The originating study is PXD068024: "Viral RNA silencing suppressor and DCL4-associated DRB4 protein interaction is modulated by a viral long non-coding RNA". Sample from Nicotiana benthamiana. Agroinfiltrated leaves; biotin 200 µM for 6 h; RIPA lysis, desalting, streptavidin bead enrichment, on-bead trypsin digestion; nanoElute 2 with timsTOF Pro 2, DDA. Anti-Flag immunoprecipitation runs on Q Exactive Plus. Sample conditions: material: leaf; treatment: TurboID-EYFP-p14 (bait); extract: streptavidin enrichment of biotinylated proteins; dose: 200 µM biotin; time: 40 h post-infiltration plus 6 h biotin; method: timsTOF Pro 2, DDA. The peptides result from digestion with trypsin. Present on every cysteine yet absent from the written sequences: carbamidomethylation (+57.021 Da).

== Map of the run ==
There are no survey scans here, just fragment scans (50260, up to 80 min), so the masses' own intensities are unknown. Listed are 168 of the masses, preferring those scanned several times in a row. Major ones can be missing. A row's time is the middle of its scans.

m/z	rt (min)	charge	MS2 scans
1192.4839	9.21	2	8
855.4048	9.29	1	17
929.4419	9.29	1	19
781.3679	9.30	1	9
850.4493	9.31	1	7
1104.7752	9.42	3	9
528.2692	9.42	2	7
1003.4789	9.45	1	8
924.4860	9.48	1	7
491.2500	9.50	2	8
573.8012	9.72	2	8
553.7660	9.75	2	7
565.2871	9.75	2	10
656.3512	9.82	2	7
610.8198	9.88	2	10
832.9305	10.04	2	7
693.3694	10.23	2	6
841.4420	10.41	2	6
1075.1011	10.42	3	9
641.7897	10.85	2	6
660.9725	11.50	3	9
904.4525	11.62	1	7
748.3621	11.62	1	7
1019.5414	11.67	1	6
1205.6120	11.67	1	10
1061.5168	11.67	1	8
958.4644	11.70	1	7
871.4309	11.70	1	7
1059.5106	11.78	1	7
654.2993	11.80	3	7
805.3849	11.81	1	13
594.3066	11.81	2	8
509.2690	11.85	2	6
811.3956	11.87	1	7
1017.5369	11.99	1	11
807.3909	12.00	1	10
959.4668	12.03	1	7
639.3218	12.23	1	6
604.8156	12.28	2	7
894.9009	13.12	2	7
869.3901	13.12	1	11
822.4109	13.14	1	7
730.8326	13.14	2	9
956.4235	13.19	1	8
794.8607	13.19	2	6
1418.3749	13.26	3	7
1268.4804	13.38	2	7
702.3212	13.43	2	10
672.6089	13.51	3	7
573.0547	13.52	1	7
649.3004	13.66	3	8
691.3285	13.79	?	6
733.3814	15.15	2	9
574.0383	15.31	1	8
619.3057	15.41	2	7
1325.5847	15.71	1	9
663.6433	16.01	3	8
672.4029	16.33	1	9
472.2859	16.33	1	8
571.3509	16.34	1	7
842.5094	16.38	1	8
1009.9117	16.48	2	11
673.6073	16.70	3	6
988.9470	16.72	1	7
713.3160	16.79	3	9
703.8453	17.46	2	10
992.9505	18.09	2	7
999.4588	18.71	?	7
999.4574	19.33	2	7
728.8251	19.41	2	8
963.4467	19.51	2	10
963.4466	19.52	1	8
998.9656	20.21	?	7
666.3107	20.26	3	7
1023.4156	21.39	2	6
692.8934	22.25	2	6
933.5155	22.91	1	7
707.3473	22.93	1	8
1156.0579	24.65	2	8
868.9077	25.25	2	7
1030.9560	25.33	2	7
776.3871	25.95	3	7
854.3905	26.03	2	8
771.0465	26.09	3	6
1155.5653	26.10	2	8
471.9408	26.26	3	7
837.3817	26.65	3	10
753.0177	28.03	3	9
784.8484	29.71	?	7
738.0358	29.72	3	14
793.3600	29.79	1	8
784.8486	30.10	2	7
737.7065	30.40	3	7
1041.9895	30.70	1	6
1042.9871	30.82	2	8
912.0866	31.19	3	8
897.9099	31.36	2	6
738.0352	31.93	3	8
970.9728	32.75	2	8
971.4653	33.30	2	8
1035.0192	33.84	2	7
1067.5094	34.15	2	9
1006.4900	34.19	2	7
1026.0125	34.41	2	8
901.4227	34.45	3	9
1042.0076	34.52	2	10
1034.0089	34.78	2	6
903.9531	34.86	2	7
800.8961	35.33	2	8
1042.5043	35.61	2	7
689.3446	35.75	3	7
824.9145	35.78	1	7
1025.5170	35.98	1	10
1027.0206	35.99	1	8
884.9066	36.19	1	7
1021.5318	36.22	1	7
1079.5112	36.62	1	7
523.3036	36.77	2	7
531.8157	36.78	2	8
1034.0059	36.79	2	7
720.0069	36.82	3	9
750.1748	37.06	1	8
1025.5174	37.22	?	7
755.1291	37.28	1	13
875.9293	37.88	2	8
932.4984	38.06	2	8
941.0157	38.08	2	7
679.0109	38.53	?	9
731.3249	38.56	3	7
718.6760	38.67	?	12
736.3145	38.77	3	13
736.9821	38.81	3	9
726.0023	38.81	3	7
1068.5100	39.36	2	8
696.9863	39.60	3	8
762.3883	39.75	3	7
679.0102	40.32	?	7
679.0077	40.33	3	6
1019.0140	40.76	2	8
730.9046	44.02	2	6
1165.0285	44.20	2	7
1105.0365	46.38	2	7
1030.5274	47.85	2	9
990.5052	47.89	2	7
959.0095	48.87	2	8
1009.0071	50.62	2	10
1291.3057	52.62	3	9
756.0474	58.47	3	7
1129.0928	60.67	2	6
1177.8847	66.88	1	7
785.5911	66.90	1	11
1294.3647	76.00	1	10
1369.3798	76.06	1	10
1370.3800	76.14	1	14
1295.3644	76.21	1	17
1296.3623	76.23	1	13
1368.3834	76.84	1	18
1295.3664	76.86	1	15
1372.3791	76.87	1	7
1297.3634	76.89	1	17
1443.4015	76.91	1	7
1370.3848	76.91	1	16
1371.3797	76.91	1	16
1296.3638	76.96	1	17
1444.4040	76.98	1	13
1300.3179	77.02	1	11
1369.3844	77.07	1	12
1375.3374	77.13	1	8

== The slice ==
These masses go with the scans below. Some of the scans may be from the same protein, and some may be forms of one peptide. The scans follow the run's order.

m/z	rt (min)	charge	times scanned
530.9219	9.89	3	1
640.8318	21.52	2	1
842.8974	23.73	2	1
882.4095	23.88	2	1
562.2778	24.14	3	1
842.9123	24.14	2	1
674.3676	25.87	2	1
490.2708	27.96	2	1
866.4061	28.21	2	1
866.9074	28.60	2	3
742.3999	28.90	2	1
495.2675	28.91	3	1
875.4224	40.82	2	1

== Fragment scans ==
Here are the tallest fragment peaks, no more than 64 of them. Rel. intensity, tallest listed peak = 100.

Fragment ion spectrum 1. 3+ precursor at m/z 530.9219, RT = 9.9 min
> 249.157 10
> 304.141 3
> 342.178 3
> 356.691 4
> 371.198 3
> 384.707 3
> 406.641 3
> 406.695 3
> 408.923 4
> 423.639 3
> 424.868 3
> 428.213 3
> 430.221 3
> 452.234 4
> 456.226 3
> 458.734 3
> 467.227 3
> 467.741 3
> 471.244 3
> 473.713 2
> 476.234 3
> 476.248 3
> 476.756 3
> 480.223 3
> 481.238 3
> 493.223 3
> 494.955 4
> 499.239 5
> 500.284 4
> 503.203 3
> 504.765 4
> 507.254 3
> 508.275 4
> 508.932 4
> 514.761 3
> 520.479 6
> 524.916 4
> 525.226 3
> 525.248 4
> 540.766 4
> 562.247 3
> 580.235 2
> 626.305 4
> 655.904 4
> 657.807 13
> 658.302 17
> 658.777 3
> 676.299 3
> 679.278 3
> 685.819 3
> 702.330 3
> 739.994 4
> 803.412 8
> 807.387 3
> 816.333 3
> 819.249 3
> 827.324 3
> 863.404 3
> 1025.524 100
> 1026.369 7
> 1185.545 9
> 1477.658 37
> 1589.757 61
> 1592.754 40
Top hit: IYESHIGM[+15.9949]SSPEPK (confidence 0.90)
Peak labels:
a2 249.157
y9++ 481.238
b4 493.223
p-H2O+++ 524.916
p-NH3+++ 525.248
y10-H2O++ 540.766
y6-H2O 626.305
y12++ 657.807
y11 1185.545
y13 1477.658

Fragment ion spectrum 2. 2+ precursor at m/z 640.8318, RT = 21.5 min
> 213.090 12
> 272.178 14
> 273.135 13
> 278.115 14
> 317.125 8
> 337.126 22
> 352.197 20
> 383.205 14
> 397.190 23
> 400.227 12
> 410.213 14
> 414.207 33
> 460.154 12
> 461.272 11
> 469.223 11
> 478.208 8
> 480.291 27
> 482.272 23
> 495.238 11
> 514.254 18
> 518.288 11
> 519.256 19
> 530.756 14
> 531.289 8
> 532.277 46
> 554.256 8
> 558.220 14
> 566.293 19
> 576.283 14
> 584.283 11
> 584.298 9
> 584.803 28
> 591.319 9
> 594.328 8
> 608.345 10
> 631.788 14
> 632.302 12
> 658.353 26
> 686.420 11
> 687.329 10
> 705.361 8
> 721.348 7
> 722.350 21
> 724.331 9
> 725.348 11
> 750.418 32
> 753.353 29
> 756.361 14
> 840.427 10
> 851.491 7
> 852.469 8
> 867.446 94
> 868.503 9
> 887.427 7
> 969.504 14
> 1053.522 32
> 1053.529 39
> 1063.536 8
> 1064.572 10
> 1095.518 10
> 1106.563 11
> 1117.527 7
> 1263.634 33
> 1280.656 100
Top hit: INWICNPVHK (confidence 0.70) / something unlisted (confidence 0.30)
Peak labels:
b3-NH3 397.190
b3 414.207
y4 480.291
y9++ 584.283
y5 594.328
b5 687.329
y7 867.446
y8 1053.529
b9-NH3 1117.527
p 1280.656

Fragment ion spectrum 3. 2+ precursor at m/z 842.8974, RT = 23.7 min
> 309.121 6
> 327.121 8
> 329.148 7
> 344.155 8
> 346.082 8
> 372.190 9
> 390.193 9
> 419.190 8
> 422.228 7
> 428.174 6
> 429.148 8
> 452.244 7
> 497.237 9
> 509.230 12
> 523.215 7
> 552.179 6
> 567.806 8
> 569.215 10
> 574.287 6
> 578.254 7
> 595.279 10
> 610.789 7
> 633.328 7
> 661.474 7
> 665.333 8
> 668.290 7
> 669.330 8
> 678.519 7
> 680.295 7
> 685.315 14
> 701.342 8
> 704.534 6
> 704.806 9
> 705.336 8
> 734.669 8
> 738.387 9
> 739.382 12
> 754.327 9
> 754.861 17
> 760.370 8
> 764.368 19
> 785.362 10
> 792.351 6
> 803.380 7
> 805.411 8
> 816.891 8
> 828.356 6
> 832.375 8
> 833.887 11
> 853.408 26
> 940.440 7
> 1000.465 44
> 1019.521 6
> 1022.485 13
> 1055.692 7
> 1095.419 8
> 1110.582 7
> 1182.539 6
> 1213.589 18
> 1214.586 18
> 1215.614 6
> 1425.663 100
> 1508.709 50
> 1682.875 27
Top hit: ASTPDNVFDSQFQTK (confidence 0.90)
Peak labels:
internal-DNV 329.148
internal-TPDN 428.174
b6-NH3 569.215
y5-H2O 633.328
b7-NH3 668.290
b7 685.315
y6 738.387
y13-H2O++ 754.861
b8 832.375
p-H2O++ 833.887
y7 853.408
y8 1000.465
y10 1213.589
y10 M+1 1214.586
y12 1425.663
y13-H2O 1508.709

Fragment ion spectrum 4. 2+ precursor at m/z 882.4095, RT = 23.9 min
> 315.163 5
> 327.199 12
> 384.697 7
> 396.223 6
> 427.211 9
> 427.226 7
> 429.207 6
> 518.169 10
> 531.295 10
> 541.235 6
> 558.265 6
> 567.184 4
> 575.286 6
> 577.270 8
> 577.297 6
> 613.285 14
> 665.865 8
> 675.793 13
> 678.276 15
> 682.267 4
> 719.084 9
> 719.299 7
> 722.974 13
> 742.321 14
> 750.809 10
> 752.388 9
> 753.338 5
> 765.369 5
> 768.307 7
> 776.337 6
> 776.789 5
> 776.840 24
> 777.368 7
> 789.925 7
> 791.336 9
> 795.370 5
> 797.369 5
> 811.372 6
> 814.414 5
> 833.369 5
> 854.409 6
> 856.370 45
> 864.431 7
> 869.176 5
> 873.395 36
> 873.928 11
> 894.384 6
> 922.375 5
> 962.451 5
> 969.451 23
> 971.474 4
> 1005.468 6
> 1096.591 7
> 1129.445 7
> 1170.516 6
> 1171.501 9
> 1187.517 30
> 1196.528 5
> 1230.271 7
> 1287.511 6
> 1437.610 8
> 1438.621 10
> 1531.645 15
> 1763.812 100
Top hit: VLNSYW[+31.9898]INEDSTYK (confidence 0.90)
Peak labels:
internal-LNS 315.163
b3 327.199
b4-H2O 396.223
b5 577.297
y5 613.285
y10++ 675.793
y11++ 719.299
y6 742.321
y12++ 776.337
b6-H2O 777.368
b6 795.370
y7 856.370
p-H2O++ 873.395
y8 969.451
b8-NH3 1005.468
y9-NH3 1170.516
y9 1187.517
y11 1437.610
y11 M+1 1438.621
p 1763.812

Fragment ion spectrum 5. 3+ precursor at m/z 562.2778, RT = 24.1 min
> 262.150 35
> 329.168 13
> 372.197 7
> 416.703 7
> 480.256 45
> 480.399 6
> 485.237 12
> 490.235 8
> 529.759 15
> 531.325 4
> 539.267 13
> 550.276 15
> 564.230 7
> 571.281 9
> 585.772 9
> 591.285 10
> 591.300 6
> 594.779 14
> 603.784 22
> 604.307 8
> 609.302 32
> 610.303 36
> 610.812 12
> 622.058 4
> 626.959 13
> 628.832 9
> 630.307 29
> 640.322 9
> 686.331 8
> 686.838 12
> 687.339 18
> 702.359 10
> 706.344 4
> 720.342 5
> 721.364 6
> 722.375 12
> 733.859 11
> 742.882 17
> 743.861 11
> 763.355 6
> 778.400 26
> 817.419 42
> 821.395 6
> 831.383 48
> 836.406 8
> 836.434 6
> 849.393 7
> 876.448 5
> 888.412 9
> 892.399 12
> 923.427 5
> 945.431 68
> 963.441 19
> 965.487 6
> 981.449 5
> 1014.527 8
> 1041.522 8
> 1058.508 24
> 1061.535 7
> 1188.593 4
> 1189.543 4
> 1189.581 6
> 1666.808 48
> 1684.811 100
Top hit: EAIDKYEGGLEAFSR (confidence 0.99)
Peak labels:
y2 262.150
y4 480.256
b10-H2O++ 529.759
y5-H2O 591.285
b11-NH3++ 594.779
y5 609.302
y12++ 686.331
y12++ M+1 686.838
y12++ M+2 687.339
b6-H2O 702.359
b6 720.342
y6 722.375
y13-H2O++ 733.859
y13++ 742.882
y14++ 778.400
b7-H2O 831.383
y8 836.434
b7 849.393
b8-H2O 888.412
b9-H2O 945.431
b9 963.441
y9 965.487
b10-H2O 1058.508
p 1684.811

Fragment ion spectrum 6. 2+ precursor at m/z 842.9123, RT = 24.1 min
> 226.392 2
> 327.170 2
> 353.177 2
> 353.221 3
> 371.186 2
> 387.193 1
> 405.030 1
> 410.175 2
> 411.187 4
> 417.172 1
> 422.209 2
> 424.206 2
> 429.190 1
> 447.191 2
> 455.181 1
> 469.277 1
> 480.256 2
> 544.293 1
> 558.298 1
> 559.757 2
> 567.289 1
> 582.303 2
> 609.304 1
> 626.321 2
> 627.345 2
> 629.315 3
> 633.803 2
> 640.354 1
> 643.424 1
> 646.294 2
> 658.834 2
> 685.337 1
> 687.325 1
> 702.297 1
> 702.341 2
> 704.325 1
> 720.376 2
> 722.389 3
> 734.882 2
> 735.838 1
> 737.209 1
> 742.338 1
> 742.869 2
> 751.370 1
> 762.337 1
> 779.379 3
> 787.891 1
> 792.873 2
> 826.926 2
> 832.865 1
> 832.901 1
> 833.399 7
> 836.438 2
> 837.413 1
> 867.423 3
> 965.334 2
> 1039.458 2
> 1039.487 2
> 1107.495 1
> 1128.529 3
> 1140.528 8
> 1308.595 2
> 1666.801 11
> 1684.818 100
Same neutral mass as scan 5, at another charge and at about the same time. Shared peaks include that scan's y4, y5, y6, y8 and y13++.
Top hit: EAIDKYEGGLEAFSR (confidence 0.90)
Peak labels:
b4-H2O 411.187
b4 429.190
y4 480.256
y5 609.304
b6-H2O 702.341
y6 722.389
y13++ 742.869
y8 836.438
y10 1128.529
p 1684.818

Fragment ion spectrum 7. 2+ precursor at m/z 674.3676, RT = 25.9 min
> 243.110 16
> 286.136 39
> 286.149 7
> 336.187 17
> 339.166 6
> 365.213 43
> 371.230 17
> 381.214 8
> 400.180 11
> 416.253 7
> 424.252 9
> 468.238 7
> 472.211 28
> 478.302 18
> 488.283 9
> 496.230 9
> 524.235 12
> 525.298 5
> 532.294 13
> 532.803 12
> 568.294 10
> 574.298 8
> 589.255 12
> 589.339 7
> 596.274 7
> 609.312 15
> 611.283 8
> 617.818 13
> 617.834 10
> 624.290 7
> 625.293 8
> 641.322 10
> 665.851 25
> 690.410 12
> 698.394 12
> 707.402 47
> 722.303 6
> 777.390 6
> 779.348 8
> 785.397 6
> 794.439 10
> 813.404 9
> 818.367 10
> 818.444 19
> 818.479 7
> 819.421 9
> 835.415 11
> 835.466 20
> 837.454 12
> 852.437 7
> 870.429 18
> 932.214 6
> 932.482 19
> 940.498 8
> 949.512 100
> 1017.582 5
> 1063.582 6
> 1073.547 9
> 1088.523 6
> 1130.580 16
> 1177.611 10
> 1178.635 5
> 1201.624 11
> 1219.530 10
Top hit: LGDLNQTQIFAK (confidence 0.99)
Peak labels:
internal-NQ 243.110
b3 286.136
y3 365.213
b4-H2O 381.214
internal-GDLN 400.180
internal-NQTQ 472.211
y4 478.302
y5-NH3 589.339
y11-NH3++ 609.312
y11++ 617.818
b6-NH3 624.290
b6 641.322
p-NH3++ 665.851
y6 707.402
y7-NH3 818.444
y7 835.466
b8-H2O 852.437
b8 870.429
y8-NH3 932.482
y8 949.512
b10 1130.580
y10 1177.611
b11 1201.624

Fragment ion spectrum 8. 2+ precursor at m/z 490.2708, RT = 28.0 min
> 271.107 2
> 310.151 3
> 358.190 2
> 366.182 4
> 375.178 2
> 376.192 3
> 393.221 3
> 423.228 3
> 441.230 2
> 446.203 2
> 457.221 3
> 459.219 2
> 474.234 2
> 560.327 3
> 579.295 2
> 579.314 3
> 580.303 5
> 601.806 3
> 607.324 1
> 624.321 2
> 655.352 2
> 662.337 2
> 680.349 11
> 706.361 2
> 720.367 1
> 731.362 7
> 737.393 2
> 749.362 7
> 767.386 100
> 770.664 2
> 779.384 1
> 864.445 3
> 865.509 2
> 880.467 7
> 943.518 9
Top hit: VISTWAFR (confidence 0.99)
Peak labels:
y3-NH3 376.192
y3 393.221
internal-STWA 446.203
y4 579.295
y5-H2O 662.337
y5 680.349
y6-H2O 749.362
y6 767.386
y7 880.467

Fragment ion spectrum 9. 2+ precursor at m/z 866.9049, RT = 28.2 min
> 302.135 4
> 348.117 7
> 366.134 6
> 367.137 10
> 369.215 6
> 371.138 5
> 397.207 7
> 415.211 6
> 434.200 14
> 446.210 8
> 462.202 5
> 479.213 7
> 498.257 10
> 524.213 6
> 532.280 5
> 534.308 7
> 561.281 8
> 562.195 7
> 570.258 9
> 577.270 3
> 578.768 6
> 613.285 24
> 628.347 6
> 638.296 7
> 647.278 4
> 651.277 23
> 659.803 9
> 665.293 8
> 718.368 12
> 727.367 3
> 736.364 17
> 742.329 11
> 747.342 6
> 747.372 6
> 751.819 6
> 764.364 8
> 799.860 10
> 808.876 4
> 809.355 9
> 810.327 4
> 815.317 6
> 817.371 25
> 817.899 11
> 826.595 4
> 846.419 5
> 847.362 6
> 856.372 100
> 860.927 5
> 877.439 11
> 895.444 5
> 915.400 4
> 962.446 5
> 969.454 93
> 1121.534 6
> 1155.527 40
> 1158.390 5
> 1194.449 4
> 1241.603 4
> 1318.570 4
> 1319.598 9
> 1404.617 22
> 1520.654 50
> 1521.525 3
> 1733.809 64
Compared with scan 4, the neutral mass is about 31.01 Da lighter. The peaks in common include scan 4's y5, y6, y7 and y8. Shifted by that mass: scan 4's b6 to 764.364.
Top hit: VLN[+0.9840]SYWINEDSTYK (confidence 0.98)
Peak labels:
b4-H2O 397.207
internal-LN[+0.9840]SY 479.213
y4 498.257
y5 613.285
y10++ 659.803
a6 736.364
y6 742.329
b6-NH3 747.342
y12-H2O++ 751.819
b6 764.364
y13++ 817.371
y7 856.372
b7 877.439
y8 969.454
y9 1155.527
y12 1520.654

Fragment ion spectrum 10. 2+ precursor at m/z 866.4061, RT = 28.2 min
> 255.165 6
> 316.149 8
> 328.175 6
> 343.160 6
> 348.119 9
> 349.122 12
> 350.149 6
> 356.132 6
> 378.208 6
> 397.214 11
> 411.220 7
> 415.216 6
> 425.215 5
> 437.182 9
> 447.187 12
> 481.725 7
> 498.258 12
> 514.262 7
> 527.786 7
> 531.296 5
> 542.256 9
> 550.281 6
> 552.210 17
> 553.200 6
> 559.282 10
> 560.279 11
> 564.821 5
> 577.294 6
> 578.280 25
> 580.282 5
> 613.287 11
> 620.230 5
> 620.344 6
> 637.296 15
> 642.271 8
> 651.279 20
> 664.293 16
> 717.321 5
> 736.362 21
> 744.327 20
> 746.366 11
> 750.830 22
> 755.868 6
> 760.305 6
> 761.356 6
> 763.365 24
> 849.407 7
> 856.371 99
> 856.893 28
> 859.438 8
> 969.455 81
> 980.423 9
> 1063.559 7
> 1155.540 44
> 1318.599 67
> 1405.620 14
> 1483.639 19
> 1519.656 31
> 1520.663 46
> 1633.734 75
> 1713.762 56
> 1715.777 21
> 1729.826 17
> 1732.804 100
Relative to scan 9, this peptide measures about 1.00 Da lighter. Shared peaks include scan 9's y4, y5, y7, y8 and y9. Shifted by that mass: that scan's b6 to 763.365, y12 to 1519.656.
Top hit: VLNSYWINEDSTYK (confidence 0.90)
Peak labels:
internal-YW 350.149
b4-NH3 397.214
y3 411.220
internal-SYW 437.182
y4 498.258
b5-H2O 559.282
b5-NH3 560.279
b5 577.294
y9++ 578.280
y5 613.287
y10-NH3++ 651.279
b6 763.365
y7 856.371
b7-NH3 859.438
y8 969.455
y9 1155.540
y10 1318.599
y11 1405.620
y12 1519.656
y12 M+1 1520.663

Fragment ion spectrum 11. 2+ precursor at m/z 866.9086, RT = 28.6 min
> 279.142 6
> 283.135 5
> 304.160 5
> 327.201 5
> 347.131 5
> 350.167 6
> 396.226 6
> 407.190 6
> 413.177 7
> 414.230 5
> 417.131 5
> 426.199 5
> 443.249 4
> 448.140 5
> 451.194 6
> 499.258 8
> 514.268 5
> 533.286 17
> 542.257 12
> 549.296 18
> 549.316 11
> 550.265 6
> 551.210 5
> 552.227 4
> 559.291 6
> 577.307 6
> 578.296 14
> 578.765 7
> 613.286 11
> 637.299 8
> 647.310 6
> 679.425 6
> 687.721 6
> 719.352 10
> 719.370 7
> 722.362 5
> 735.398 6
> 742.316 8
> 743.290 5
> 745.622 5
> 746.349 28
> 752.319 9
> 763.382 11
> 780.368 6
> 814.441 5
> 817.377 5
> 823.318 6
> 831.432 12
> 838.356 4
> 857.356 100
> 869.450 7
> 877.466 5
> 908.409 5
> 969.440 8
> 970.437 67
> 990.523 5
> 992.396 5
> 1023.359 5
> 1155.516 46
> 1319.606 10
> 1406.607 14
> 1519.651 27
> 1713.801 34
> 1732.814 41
The same precursor as scan 9 and at about the same time. A modification may sit on another residue here, which would move the fragments between the two sites. Recurring here: scan 9's y5, y6 and y13++.
Top hit: VLNSYWIN[+0.9840]EDSTYK (confidence 0.98)
Peak labels:
b3 327.201
b4-H2O 396.226
b4 414.230
internal-SYWI 550.265
b5-H2O 559.291
b5 577.307
y9++ 578.765
y5 613.286
y6 742.316
b6-NH3 746.349
y12-NH3++ 752.319
b6 763.382
y13++ 817.377
y7 857.356
y8 970.437
y11 1406.607
p 1732.814

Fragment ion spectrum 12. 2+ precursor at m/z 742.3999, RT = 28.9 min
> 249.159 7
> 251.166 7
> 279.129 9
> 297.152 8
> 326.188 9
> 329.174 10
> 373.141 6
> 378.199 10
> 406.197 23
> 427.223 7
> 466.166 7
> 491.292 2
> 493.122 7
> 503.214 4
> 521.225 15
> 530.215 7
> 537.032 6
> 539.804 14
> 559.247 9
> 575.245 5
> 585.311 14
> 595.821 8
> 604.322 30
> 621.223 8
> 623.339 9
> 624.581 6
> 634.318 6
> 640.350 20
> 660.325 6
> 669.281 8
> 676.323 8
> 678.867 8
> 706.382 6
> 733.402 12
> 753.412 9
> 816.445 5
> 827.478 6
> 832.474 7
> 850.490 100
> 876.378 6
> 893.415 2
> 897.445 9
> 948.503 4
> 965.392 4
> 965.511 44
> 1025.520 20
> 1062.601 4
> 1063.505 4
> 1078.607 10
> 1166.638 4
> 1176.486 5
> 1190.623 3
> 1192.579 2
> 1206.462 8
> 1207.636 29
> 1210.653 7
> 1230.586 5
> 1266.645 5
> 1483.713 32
Top hit: IYEIDPLLTNHR (confidence 0.90)
Peak labels:
a2 249.159
a3 378.199
b3 406.197
internal-YEID 521.225
y9++ 539.804
y10-NH3++ 595.821
y10++ 604.322
b5 634.318
y5 640.350
p-H2O++ 733.402
y7-H2O 832.474
y7 850.490
y8-NH3 948.503
y8 965.511
y9 1078.607
y10-NH3 1190.623
y10 1207.636

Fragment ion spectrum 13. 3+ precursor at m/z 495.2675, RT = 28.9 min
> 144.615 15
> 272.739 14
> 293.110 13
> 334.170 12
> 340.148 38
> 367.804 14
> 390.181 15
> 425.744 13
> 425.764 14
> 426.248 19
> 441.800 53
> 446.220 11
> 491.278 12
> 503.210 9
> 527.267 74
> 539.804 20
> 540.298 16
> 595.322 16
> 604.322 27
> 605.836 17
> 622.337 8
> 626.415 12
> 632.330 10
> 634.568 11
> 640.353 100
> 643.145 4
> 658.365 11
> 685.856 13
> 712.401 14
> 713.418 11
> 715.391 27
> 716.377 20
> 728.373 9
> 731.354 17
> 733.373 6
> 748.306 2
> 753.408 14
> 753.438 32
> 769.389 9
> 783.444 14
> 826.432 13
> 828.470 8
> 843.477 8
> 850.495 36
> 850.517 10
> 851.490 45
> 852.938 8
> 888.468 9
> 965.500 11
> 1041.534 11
The same neutral mass as scan 12, in a different charge state and at about the same time. Shared peaks include that scan's y5, y7, y8, y9++ and y10++.
Top hit: IYEIDPLLTNHR (confidence 0.99)
Peak labels:
internal-YE 293.110
y7++ 425.744
y4 527.267
y9++ 539.804
y10-H2O++ 595.322
y10++ 604.322
y5-H2O 622.337
y5 640.353
y11++ 685.856
b6 731.354
y6 753.438
b7-H2O 826.432
y7 850.495
y8 965.500

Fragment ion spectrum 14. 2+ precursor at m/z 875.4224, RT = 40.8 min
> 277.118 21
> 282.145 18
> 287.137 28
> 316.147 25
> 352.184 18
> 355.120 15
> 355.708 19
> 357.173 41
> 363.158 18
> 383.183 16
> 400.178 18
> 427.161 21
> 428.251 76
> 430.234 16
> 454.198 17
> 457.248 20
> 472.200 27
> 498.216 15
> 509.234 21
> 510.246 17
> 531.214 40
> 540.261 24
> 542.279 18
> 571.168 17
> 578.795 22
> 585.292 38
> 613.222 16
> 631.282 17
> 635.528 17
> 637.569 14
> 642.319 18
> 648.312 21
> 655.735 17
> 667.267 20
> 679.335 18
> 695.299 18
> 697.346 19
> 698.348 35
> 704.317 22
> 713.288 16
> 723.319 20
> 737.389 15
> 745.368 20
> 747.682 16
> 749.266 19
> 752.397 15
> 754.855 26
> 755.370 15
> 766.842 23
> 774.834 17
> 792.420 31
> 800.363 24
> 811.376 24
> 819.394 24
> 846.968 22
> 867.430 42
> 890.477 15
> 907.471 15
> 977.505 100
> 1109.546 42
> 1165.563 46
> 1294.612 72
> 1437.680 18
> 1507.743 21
Top hit: IENVEGMANFDEILR (confidence 0.99)
Peak labels:
b3 357.173
b5 585.292
b6 642.319
y12++ 697.346
y13-H2O++ 745.368
y6 792.420
y8 977.505
y10 1165.563
y11 1294.612
y13 1507.743

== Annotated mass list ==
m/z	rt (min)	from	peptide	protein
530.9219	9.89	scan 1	IYESHIGM[+15.9949]SSPEPK	1,4-alpha-glucan branching enzyme (A0A1U7XZG9)
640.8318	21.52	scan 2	INWICNPVHK (uncertain)	Ribosomal protein L15 (A0A1U7W312), if the peptide is right
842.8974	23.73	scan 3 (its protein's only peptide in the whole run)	ASTPDNVFDSQFQTK	Auxilin-related protein 2-like (A0A1U7Y555) (rests on one peptide)
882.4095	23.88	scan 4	VLNSYW[+31.9898]INEDSTYK	Ribosomal protein L15 (A0A1U7W312)
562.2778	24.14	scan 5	EAIDKYEGGLEAFSR	1,4-alpha-glucan branching enzyme (A0A1U7XZG9)
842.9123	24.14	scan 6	EAIDKYEGGLEAFSR	1,4-alpha-glucan branching enzyme (A0A1U7XZG9)
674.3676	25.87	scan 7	LGDLNQTQIFAK	Pyruvate kinase (A0A1U7X4P6)
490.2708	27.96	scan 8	VISTWAFR	Pyruvate kinase (A0A1U7X4P6)
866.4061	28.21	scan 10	VLNSYWINEDSTYK	Ribosomal protein L15 (A0A1U7W312)
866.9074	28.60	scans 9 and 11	VLNSYWIN[+0.9840]EDSTYK	Ribosomal protein L15 (A0A1U7W312)
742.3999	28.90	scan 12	IYEIDPLLTNHR	1,4-alpha-glucan branching enzyme (A0A1U7XZG9)
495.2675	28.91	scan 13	IYEIDPLLTNHR	1,4-alpha-glucan branching enzyme (A0A1U7XZG9)
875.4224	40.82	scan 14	IENVEGMANFDEILR	Pyruvate kinase (A0A1U7X4P6)

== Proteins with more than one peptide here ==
- Scans 1, 5, 6, 12 and 13: 3 peptides of 1,4-alpha-glucan branching enzyme (LOC104242868, A0A1U7XZG9, Nicotiana sylvestris). These scans cover residues 180-191, 206-220 and 348-361 of its 867 residues.
- Scans 7, 8 and 14: 3 peptides of Pyruvate kinase (LOC104235091, A0A1U7X4P6, Nicotiana sylvestris). These scans cover residues 211-218 and 245-271 of its 527 residues.